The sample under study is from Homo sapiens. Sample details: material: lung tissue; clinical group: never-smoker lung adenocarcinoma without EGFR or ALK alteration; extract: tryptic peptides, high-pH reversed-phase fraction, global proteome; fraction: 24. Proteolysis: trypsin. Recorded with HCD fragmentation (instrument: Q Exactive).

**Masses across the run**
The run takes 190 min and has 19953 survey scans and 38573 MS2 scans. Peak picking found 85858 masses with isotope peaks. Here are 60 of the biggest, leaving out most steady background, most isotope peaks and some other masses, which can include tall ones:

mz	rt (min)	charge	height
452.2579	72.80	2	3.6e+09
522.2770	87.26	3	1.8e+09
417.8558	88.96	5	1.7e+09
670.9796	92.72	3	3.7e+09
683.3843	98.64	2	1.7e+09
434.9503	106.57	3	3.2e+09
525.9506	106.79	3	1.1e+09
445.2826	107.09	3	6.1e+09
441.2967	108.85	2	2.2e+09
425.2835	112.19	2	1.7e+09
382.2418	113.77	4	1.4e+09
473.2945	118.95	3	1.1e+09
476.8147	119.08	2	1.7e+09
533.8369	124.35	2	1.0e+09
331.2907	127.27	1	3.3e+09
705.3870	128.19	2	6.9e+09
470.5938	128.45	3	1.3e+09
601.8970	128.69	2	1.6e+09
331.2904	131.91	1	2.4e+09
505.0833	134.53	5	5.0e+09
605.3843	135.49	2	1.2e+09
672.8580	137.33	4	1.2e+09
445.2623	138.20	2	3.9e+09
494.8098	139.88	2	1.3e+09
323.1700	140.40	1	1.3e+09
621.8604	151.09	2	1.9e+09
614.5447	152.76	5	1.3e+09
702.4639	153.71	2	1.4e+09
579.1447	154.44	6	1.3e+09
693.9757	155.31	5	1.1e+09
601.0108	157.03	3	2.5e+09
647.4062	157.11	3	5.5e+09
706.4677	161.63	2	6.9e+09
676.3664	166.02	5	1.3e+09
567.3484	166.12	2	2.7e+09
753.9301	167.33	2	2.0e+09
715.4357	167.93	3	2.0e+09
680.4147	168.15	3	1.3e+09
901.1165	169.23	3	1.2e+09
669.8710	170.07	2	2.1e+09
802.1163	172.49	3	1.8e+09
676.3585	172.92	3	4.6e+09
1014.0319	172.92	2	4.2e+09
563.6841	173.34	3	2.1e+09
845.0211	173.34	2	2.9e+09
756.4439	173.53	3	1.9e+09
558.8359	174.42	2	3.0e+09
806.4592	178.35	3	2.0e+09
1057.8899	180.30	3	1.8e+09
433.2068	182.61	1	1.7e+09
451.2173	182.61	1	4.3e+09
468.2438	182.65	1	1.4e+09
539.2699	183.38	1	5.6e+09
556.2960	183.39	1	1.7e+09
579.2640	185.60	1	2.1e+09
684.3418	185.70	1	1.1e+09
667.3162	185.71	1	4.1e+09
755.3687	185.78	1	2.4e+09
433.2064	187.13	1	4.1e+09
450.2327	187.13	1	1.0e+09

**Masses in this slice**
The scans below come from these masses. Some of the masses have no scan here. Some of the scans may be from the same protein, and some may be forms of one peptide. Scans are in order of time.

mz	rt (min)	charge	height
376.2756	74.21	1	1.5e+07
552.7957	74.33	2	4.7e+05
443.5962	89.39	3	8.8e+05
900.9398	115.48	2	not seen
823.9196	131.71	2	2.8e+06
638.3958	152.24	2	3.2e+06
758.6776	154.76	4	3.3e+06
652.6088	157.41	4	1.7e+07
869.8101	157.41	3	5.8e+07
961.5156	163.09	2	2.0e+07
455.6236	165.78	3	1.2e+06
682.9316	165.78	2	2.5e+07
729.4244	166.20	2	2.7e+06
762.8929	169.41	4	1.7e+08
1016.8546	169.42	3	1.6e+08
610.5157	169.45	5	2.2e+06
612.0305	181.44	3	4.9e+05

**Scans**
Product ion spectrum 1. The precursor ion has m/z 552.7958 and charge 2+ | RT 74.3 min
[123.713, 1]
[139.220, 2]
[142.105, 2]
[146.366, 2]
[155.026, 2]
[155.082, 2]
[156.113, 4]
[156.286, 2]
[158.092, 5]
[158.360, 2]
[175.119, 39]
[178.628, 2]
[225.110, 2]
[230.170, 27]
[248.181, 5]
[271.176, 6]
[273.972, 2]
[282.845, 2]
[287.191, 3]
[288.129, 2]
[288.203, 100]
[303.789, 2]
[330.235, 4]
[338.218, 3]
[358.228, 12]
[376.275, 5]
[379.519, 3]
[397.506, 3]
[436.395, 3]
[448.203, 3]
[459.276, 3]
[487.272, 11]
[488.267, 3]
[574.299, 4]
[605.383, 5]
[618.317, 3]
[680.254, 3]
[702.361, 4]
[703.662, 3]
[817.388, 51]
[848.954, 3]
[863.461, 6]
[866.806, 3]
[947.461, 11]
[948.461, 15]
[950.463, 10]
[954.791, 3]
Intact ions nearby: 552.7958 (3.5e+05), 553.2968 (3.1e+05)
Ions assigned:
y1-NH3	158.092
y1	175.119
tag ion	230.170
y2-NH3	271.176
y2	288.203
a1	330.235
b1	358.228
a2	459.276
b2	487.272
b3	574.299
y5	618.317
b4	702.361
b5	817.388
Suggested sequence: [+229.1629]-QESQDLR
Confidence: 0.95
Not ruled out: none

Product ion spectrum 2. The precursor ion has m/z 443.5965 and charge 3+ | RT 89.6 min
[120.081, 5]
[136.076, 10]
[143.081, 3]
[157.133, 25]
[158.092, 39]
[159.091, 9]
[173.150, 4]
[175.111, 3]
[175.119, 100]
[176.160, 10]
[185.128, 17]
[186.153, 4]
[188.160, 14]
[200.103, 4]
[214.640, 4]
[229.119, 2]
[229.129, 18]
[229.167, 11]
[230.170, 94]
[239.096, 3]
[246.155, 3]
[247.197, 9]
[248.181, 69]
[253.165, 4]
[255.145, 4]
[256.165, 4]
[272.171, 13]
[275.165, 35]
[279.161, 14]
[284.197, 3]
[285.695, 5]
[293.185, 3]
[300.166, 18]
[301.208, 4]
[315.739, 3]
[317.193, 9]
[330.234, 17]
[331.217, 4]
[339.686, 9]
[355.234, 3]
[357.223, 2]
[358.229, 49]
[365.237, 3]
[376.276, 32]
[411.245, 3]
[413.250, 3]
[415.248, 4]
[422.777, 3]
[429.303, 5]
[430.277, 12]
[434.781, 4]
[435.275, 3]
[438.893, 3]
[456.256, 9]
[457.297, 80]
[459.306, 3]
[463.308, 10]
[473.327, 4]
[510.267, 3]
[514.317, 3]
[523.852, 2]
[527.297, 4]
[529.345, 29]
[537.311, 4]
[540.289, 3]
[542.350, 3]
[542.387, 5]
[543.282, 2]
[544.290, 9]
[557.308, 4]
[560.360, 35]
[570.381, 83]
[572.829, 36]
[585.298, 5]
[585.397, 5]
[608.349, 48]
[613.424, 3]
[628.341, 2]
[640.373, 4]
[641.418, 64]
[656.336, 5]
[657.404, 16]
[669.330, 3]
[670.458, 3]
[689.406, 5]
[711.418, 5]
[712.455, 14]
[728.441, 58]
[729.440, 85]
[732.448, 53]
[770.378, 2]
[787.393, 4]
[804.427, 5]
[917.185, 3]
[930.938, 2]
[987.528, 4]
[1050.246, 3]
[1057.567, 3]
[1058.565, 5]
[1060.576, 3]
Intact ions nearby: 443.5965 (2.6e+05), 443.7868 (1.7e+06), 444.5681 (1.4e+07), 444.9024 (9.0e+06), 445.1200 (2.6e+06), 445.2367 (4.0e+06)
Ions assigned:
a2	157.133
b2	185.128
tag ion	230.170
b3	256.165
y3-NH3^2	272.171
y1	376.276
y2	463.308
y7^2	537.311
y3-H2O	542.350
y3	560.360
y8^2	572.829
y9^2	608.349
b6	640.373
y4	689.406
y5	804.427
Suggested sequence: LAALRDEPSK[+229.1629]
Confidence: 0.99
Not ruled out: none

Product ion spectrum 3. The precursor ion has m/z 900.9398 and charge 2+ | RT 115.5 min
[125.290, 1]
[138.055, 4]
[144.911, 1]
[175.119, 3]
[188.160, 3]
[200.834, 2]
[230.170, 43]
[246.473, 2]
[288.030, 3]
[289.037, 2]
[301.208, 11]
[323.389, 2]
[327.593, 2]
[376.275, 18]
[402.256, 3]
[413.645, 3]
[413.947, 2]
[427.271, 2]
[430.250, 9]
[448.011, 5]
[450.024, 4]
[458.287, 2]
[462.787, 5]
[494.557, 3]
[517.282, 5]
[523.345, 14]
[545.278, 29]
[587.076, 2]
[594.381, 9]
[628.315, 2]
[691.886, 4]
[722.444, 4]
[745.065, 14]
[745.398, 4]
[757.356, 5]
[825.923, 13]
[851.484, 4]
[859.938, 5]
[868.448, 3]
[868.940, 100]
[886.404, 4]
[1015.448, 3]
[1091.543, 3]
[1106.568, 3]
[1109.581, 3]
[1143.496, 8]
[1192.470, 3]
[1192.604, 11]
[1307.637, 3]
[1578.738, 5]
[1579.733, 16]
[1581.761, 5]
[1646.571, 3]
Ions assigned:
tag ion	230.170
b1	301.208
y1	376.275
a2	402.256
b2	430.250
a3	517.282
y2	523.345
b3	545.278
y3	594.381
b4-CH4SO	628.315
y4	722.444
b5-CH4SO	757.356
y5	851.484
parent-CH4SO^2	868.940
b6-CH4SO	886.404
b7-CH4SO	1015.448
b8-CH4SO	1143.496
y8-CH4SO	1192.604
y9-CH4SO	1307.637
Suggested sequence: [+229.1629]-AEDM[+15.9949]EEEQAFK[+229.1629]
Confidence: 0.99
Not ruled out: none

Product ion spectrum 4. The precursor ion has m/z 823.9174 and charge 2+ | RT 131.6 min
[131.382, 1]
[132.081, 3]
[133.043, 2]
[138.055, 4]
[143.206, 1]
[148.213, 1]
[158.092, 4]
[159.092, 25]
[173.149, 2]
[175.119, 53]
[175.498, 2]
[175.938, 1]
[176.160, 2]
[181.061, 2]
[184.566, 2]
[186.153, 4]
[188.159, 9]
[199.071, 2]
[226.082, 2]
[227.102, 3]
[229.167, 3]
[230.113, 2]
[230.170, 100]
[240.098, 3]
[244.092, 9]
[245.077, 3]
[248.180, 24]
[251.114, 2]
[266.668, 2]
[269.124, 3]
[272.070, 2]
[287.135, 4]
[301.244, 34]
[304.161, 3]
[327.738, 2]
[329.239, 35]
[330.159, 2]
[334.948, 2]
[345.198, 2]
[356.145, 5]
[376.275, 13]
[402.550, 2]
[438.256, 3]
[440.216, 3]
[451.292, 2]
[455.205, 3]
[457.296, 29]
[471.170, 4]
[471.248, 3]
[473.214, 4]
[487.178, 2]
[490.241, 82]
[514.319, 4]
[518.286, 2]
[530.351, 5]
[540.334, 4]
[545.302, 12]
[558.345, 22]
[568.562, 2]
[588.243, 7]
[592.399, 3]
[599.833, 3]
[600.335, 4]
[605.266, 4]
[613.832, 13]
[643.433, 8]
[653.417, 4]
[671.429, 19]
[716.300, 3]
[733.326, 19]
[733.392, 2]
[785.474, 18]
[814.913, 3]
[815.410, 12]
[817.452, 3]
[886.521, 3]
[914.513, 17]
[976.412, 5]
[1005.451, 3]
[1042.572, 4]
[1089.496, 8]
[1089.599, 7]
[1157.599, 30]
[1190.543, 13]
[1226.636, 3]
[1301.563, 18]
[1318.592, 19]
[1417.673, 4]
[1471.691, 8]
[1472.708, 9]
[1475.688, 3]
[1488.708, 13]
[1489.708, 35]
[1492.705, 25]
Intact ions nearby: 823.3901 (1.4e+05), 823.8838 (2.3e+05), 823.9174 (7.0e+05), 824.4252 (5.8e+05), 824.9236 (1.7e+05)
Ions assigned:
y1-NH3	158.092
imm W	159.092
y1	175.119
NE-H2O internal	226.082
QT internal	230.113
tag ion	230.170
NE internal	244.092
y2-NH3	287.135
a1	301.244
y2	304.161
b1	329.239
b2	457.296
y3-NH3	473.214
NEQD internal	487.178
y3	490.241
a3	530.351
b3-H2O	540.334
b3	558.345
y4-NH3	588.243
y4	605.266
a4	643.433
b4-H2O	653.417
b4	671.429
y5-NH3	716.300
y5	733.326
b5	785.474
parent-H2O^2	814.913
parent-NH3^2	815.410
a6	886.521
b6	914.513
y7	976.412
b7	1042.572
y8	1089.496
b8	1157.599
y9	1190.543
y10-NH3	1301.563
y10	1318.592
b10	1472.708
Suggested sequence: [+229.1629]-VQTLNEQDWER
Confidence: 0.99
Not ruled out: none

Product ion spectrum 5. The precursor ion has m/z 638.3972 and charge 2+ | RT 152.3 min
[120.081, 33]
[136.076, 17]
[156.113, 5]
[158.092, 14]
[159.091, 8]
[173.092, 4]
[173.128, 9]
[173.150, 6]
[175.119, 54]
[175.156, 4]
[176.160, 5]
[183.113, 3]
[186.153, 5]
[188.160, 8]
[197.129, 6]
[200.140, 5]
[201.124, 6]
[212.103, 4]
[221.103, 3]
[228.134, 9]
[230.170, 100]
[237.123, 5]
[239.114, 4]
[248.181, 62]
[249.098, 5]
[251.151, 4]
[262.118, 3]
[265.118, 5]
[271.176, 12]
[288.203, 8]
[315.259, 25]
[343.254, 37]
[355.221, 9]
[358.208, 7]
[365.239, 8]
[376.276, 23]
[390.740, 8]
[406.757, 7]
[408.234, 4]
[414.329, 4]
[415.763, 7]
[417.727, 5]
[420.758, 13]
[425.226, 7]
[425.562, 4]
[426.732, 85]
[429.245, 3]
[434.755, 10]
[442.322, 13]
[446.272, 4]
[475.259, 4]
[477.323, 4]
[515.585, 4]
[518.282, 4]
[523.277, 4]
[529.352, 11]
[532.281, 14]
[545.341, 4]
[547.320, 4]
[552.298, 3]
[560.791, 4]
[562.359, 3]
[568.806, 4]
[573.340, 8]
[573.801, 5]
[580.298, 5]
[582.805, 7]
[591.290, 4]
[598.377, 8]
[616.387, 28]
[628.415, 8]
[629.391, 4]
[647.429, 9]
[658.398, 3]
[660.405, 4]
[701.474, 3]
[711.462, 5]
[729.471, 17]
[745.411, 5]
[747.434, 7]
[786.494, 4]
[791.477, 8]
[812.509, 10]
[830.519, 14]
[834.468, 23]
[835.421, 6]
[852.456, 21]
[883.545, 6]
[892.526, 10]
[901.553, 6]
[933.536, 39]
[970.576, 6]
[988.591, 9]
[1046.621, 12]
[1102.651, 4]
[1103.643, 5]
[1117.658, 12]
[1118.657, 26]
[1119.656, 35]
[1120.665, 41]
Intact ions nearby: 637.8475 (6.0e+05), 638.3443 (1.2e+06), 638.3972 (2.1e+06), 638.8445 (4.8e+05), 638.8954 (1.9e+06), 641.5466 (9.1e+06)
Ions assigned:
y1-NH3	158.092
y1	175.119
tag ion	230.170
y2-NH3	271.176
y2	288.203
a1	315.259
b1	343.254
y3-NH3	358.208
a2	414.329
y4-NH3	429.245
b2	442.322
y4	446.272
b3	529.352
y5	547.320
b4-H2O	598.377
b4	616.387
parent-H2O^2	629.391
y6	660.405
a5	701.474
b5-H2O	711.462
b5	729.471
y7	747.434
b6-H2O	812.509
b6	830.519
y8	834.468
b7-H2O	883.545
b7	901.553
y9	933.536
b8-H2O	970.576
b8	988.591
Suggested sequence: [+229.1629]-IVSSITASLR
Confidence: 0.99
Not ruled out: none

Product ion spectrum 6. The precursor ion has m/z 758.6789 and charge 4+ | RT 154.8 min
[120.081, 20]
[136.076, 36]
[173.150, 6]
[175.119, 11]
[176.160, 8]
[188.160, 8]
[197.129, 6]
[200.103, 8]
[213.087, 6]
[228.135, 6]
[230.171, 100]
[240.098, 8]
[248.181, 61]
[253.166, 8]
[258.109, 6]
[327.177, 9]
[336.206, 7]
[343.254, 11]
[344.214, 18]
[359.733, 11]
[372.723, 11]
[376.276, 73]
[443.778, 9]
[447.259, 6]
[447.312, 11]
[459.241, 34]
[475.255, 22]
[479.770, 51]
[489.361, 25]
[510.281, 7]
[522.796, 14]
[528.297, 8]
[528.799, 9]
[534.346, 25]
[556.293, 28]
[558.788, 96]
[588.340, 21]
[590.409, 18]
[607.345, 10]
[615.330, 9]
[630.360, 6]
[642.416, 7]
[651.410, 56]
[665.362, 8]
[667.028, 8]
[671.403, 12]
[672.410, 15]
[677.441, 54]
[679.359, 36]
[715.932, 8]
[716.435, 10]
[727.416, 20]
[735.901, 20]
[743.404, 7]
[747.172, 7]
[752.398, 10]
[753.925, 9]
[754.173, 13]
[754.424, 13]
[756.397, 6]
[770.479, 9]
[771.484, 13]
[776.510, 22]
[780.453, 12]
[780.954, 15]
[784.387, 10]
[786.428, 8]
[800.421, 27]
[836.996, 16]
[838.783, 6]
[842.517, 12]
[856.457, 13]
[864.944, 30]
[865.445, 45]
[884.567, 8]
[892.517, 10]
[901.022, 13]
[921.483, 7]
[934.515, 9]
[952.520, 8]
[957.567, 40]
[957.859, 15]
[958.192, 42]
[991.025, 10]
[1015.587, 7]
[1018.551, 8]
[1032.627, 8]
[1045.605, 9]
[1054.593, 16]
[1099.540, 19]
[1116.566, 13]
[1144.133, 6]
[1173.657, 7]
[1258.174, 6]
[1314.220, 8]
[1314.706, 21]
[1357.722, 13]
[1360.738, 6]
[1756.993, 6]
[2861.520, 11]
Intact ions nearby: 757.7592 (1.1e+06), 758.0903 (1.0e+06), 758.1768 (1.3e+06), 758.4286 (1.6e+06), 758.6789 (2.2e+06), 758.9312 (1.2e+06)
Ions assigned:
QV internal	228.135
tag ion	230.171
EQ-H2O internal	240.098
EQ internal	258.109
b1	344.214
b4^2	372.723
y1	376.276
y6-H2O^2	443.778
a2	447.259
b2	475.255
y2	489.361
b7^2	558.788
b3	588.340
y3	590.409
b8^2	615.330
y9^2	651.410
y4	677.441
b9^2	679.359
y10^2	715.932
y10^2+i	716.435
b4-NH3	727.416
b10^2	735.901
parent-NH3^4	753.925
parent-NH3^4+i	754.173
parent-NH3^4+2i	754.424
y5	776.510
y11^2	780.453
y11^2+i	780.954
b11^2	800.421
y12^2	836.996
b5-NH3	856.457
b12^2	864.944
b12^2+i	865.445
y13-NH3^2	892.517
y13^2	901.022
b13^2	921.483
y14^2	957.567
b14-NH3^2	991.025
y7	1032.627
b7-NH3	1099.540
b7	1116.566
b9	1357.722
Suggested sequence: [+229.1629]-NMIREQDLQLEELRQQVSTLK[+229.1629] as its M+2 isotope
Confidence: 0.99
Not ruled out: none

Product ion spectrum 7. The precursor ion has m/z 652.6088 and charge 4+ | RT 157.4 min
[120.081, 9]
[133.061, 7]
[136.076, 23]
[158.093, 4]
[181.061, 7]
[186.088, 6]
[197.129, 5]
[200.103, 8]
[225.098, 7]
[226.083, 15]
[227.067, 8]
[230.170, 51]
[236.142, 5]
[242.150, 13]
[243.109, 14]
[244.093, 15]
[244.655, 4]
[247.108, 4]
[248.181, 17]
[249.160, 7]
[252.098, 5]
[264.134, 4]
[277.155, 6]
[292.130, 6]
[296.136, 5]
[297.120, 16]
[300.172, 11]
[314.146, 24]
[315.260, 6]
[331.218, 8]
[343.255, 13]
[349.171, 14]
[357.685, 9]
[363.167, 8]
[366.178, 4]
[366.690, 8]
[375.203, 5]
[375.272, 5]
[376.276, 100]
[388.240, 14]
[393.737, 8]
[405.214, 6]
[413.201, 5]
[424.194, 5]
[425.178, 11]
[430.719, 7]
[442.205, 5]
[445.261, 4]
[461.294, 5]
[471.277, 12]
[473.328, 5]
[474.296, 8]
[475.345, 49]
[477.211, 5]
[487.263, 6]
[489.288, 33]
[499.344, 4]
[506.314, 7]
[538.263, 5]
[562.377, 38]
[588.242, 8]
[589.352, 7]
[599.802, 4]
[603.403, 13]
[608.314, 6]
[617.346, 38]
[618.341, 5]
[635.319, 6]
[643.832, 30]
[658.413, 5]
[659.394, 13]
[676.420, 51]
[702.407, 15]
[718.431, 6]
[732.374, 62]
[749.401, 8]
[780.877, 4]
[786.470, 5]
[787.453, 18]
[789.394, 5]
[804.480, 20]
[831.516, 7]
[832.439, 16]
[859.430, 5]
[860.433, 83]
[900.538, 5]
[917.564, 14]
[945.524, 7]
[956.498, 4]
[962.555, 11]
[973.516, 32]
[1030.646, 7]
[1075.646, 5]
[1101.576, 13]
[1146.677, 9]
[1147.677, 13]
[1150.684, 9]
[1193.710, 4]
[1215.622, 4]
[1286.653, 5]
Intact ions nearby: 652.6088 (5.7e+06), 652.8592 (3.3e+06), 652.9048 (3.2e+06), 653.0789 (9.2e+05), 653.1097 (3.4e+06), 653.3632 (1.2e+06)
Ions assigned:
imm Y	136.076
NA-CO internal	158.093
NA internal	186.088
AQ internal	200.103
tag ion	230.170
QI internal	242.150
QN internal	243.109
QD internal	244.093
YL-CO internal	249.160
QY-CO internal	264.134
YL internal	277.155
QY internal	292.130
QNA internal	314.146
b1	331.218
AQY internal	363.167
y1	376.276
b2	388.240
y5-H2O^2	393.737
QYL internal	405.214
QNAQ internal	442.205
a3	461.294
b3-H2O	471.277
y2	475.345
NAQY internal	477.211
b3	489.288
y3	562.377
a4	589.352
b4	617.346
y4-H2O	658.413
y4-NH3	659.394
y4	676.420
b5	732.374
y5-H2O	786.470
y5-NH3	787.453
y5	804.480
a6	832.439
b6	860.433
y6-NH3	900.538
y6	917.564
a7	945.524
b7-NH3	956.498
b7	973.516
y7	1030.646
b8	1101.576
y8	1193.710
b9	1215.622
b10	1286.653
Suggested sequence: [+229.1629]-TGTQDQIQNAQYLLQNSVK[+229.1629]
Confidence: 0.99
Not ruled out: none

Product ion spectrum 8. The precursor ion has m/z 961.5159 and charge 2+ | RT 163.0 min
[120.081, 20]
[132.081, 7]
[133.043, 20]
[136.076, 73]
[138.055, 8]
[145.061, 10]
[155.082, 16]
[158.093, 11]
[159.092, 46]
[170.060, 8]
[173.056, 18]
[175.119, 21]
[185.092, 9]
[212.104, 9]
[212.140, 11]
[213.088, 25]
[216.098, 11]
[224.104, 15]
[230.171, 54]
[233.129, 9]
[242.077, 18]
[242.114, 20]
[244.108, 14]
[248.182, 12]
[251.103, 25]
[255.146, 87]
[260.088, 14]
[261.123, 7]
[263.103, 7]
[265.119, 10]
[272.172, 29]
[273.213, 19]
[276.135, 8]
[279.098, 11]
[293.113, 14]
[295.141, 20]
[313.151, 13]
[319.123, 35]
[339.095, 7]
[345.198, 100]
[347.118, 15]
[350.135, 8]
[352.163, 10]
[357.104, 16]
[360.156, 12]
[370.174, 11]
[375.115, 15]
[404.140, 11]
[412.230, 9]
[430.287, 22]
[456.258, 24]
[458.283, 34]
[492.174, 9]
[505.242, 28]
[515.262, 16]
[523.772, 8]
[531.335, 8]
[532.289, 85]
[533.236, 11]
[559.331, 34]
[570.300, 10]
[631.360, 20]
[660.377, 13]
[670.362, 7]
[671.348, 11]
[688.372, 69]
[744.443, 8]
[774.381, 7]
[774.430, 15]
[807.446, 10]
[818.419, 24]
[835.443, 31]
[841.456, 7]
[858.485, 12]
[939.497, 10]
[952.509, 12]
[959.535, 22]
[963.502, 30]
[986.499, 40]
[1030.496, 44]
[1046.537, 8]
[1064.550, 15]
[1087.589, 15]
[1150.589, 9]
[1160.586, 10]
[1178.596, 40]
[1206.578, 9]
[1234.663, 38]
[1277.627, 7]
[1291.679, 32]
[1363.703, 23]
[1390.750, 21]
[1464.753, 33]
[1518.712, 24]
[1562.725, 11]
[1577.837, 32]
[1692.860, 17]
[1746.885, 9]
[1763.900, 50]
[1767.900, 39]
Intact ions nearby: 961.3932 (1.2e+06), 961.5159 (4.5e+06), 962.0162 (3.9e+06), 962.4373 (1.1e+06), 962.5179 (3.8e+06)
Ions assigned:
imm F	120.081
imm Y	136.076
y1-NH3	158.093
y1	175.119
TN internal	216.098
tag ion	230.171
PY-CO internal	233.129
y2-NH3	255.146
PY internal	261.123
y2	272.172
FQ internal	276.135
b1	345.198
a2	430.287
b2	458.283
y4-NH3	515.262
a3	531.335
y4	532.289
b3	559.331
y5	631.360
a4	660.377
b4-H2O	670.362
b4	688.372
y6	744.443
a5	807.446
b5	835.443
y7-NH3	841.456
y7	858.485
parent-H2O^2	952.509
y8	959.535
b6	963.502
b7-H2O	1046.537
b7	1064.550
y9	1087.589
b8-H2O	1160.586
b8	1178.596
y10	1234.663
b9	1291.679
y11	1363.703
b10	1390.750
y12	1464.753
y13	1577.837
Suggested sequence: [+229.1629]-DLTEFQTNLVPYPR
Confidence: 0.99
Not ruled out: none

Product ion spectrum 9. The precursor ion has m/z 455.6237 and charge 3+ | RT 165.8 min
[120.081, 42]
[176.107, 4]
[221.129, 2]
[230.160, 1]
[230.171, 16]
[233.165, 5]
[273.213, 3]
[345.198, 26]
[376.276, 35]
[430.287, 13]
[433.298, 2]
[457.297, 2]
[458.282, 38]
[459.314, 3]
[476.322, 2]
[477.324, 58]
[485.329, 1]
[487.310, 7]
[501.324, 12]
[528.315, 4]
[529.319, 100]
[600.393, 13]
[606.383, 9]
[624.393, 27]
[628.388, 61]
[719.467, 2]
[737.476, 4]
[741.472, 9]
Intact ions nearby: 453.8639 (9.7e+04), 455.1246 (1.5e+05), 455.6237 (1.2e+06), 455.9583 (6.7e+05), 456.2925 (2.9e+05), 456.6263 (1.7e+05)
Ions assigned:
imm F	120.081
y2-H2O^2	230.160
tag ion	230.171
b1	345.198
y1	376.276
a2	430.287
b2	458.282
y2-H2O	459.314
y2	477.324
a3	501.324
b3	529.319
a4	600.393
y3-H2O	606.383
y3	624.393
b4	628.388
y4-H2O	719.467
y4	737.476
b5	741.472
Suggested sequence: [+229.1629]-DIAVLFTK[+229.1629]
Confidence: 0.99
Not ruled out: none

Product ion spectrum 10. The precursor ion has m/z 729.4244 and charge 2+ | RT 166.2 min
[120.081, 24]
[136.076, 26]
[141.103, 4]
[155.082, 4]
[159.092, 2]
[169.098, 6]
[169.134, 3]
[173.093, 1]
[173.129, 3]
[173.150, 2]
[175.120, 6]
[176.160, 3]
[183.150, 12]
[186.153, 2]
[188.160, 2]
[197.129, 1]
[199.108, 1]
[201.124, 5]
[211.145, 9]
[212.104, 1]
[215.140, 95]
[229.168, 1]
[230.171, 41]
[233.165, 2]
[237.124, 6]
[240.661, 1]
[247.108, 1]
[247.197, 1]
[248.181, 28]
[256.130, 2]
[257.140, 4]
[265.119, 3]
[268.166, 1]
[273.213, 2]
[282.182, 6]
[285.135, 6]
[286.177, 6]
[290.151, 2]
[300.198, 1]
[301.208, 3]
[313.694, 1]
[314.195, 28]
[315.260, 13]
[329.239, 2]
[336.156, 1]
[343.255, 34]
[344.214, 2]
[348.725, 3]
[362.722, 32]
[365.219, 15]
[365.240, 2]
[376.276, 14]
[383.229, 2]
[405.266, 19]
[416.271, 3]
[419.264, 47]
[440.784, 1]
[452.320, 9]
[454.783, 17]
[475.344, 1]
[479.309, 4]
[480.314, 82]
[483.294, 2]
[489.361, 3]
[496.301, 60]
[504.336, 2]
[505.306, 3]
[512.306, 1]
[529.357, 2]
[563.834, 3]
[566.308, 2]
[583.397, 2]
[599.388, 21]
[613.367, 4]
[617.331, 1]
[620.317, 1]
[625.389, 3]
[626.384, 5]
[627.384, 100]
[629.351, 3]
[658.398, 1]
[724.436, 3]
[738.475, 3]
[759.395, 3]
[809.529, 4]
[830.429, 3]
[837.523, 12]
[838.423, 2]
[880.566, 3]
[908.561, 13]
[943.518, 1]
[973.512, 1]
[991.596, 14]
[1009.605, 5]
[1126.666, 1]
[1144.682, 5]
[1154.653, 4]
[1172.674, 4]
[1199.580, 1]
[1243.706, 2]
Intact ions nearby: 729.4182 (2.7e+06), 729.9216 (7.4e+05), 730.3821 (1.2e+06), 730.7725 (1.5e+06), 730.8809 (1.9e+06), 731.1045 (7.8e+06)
Ions assigned:
imm F	120.081
imm Y	136.076
AP-CO internal	141.103
AT-H2O internal	155.082
AP internal	169.098
AT internal	173.093
PL-CO internal	183.150
y2-H2O	197.129
PL internal	211.145
y2	215.140
tag ion	230.171
TY-CO internal	237.124
TY-H2O internal	247.108
HF-CO internal	257.140
TY internal	265.119
y3-H2O	268.166
PLA internal	282.182
HF internal	285.135
y3	286.177
a1	315.260
ATY internal	336.156
b1	343.255
PLAT internal	383.229
b5^2	419.264
a2	452.320
b6^2	454.783
b2	480.314
b7-H2O^2	496.301
b7^2	505.306
a3	599.388
PLATYA internal	617.331
b3	627.384
b4	724.436
a5	809.529
b5	837.523
a6	880.566
b6	908.561
b7-H2O	991.596
b7	1009.605
a8	1144.682
b8-H2O	1154.653
b8	1172.674
b9	1243.706
Suggested sequence: [+229.1629]-IHFPLATYAPV
Confidence: 0.99
Not ruled out: none

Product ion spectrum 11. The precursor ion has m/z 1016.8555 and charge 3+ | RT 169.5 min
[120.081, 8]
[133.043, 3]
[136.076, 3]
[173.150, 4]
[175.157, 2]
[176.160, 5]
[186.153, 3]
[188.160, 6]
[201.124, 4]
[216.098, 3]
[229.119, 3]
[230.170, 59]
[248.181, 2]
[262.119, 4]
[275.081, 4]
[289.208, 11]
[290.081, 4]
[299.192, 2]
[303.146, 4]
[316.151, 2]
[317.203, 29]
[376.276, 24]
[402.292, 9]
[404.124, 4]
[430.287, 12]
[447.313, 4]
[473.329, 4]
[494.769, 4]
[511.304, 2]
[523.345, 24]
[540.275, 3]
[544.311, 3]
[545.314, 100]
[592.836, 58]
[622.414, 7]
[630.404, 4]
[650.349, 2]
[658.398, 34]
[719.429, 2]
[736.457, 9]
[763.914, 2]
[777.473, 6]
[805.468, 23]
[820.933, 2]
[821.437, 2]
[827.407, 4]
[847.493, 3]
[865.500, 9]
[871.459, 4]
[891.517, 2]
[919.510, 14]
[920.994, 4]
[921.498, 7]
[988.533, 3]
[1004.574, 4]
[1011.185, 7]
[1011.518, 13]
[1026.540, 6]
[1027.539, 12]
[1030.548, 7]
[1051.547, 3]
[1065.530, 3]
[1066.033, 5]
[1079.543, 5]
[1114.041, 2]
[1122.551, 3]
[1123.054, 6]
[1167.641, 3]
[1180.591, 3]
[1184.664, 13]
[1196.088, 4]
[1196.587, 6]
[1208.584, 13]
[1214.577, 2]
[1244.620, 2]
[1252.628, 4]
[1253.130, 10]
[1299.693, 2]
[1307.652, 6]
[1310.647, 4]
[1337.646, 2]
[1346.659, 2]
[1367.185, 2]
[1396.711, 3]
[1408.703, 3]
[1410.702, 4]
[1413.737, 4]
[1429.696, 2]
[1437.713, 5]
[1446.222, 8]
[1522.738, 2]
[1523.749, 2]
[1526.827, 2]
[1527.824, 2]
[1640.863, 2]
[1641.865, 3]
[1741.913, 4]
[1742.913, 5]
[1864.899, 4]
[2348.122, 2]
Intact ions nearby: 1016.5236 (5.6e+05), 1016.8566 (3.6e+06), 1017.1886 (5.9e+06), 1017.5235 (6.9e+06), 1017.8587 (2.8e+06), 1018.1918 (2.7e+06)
Ions assigned:
imm F	120.081
imm C(cam)	133.043
imm Y	136.076
VT internal	201.124
TN internal	216.098
LD internal	229.119
tag ion	230.170
FN internal	262.119
NC[+57.0215] internal	275.081
a1	289.208
C[+57.0215]E internal	290.081
b1	317.203
y1	376.276
a2	402.292
NC[+57.0215]E internal	404.124
b2	430.287
y6^2	511.304
y2	523.345
b3	545.314
y7^2	592.836
y3	622.414
a4	630.404
y8^2	650.349
b4	658.398
y4-NH3	719.429
y4	736.457
y10^2	763.914
a5	777.473
b5	805.468
y11^2	820.933
y11^2+i	821.437
y5-H2O	847.493
y5	865.500
y12^2	871.459
a6	891.517
b6	919.510
y13^2	920.994
y13^2+i	921.498
y6-NH3	1004.574
parent-NH3^3	1011.185
parent-NH3^3+i	1011.518
a7	1051.547
y15^2	1065.530
y15^2+i	1066.033
b7	1079.543
y16-NH3^2	1114.041
y16^2	1122.551
y16^2+i	1123.054
y7-NH3	1167.641
a8	1180.591
y7	1184.664
y17^2	1196.088
y17^2+i	1196.587
b8	1208.584
y18^2	1252.628
y18^2+i	1253.130
y8	1299.693
b9	1307.652
y9-NH3	1396.711
b10	1408.703
y9	1413.737
b11	1522.738
b11+i	1523.749
y10	1526.827
y10+i	1527.824
y11	1640.863
y11+i	1641.865
y12	1741.913
y12+i	1742.913
b14	1864.899
Suggested sequence: [+229.1629]-SLDLFNC[+57.0215]EVTNLNDYRENVFK[+229.1629]
Confidence: 0.99
Not ruled out: none

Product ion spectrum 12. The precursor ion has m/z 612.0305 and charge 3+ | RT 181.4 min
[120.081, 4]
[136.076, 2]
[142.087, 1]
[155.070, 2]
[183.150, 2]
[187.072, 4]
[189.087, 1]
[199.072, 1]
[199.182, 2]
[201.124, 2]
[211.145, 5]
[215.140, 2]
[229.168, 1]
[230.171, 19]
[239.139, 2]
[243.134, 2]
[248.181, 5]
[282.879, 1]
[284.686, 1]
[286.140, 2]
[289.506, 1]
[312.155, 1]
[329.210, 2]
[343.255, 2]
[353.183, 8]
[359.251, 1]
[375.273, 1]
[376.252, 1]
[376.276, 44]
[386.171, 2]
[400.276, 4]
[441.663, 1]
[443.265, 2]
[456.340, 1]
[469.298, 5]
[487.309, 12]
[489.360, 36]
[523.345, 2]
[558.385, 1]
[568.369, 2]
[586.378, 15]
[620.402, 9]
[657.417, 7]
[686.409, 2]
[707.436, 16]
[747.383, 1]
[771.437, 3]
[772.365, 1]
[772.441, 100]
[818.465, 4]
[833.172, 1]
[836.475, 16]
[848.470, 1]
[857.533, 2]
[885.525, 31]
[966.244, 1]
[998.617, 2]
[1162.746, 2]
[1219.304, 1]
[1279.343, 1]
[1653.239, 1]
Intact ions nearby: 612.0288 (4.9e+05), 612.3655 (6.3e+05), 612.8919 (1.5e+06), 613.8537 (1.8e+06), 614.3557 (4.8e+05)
Ions assigned:
AD internal	187.072
LS internal	201.124
IE-CO internal	215.140
tag ion	230.171
IE internal	243.134
VAD internal	286.140
y1-NH3	359.251
y1	376.276
b2	400.276
b3-H2O	469.298
b3	487.309
y2	489.360
a4	558.385
b4-H2O	568.369
b4	586.378
y3	620.402
b5	657.417
y4	707.436
b6	772.441
y5-H2O	818.465
y5	836.475
a7	857.533
b7	885.525
b8	998.617
Suggested sequence: [+229.1629]-GLSVADLIESMLK[+229.1629]
Confidence: 0.99
Not ruled out: none

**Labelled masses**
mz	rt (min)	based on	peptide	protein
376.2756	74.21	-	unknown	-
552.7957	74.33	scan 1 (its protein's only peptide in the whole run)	[+229.1629]-QESQDLR	NUSAP1 (rests on one peptide)
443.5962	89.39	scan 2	LAALRDEPSK[+229.1629]	PPFIA1
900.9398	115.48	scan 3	[+229.1629]-AEDM[+15.9949]EEEQAFK[+229.1629]	HNRNPK
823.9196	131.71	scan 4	[+229.1629]-VQTLNEQDWER	PPFIA1
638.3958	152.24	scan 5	[+229.1629]-IVSSITASLR	TUBA1A (or a close relative)
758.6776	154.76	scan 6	[+229.1629]-NMIREQDLQLEELRQQVSTLK[+229.1629] as its M+2 isotope	USO1
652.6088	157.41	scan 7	[+229.1629]-TGTQDQIQNAQYLLQNSVK[+229.1629]	HNRNPK
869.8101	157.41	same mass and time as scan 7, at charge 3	[+229.1629]-TGTQDQIQNAQYLLQNSVK[+229.1629]	HNRNPK
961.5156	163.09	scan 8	[+229.1629]-DLTEFQTNLVPYPR	TUBA1A (or a close relative)
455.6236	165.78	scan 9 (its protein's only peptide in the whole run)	[+229.1629]-DIAVLFTK[+229.1629]	SLFN5 (rests on one peptide)
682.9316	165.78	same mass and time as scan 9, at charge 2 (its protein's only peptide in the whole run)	[+229.1629]-DIAVLFTK[+229.1629]	SLFN5 (rests on one peptide)
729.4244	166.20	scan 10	[+229.1629]-IHFPLATYAPV	TUBA1A (or a close relative)
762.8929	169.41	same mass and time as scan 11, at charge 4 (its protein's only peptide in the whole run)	[+229.1629]-SLDLFNC[+57.0215]EVTNLNDYRENVFK[+229.1629]	ANP32A (rests on one peptide)
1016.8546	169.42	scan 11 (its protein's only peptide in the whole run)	[+229.1629]-SLDLFNC[+57.0215]EVTNLNDYRENVFK[+229.1629]	ANP32A (rests on one peptide)
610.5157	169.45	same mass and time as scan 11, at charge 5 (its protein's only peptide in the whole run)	[+229.1629]-SLDLFNC[+57.0215]EVTNLNDYRENVFK[+229.1629]	ANP32A (rests on one peptide)
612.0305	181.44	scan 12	[+229.1629]-GLSVADLIESMLK[+229.1629]	LDHB

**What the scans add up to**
- Scans 2 and 4: 2 peptides of Liprin-alpha-1 (PPFIA1, Q13136). These scans cover residues 560-580 of its 1202 residues.
- Scans 3 and 7: 2 peptides of Heterogeneous nuclear ribonucleoprotein K (HNRNPK, P61978). These scans cover residues 24-34 and 438-456 of its 463 residues.
- Scans 5, 8 and 10: 3 peptides of Tubulin alpha-1A chain (TUBA1A, Q71U36). These scans cover residues 234-243 and 251-275 of its 451 residues. Each could also come from a close relative.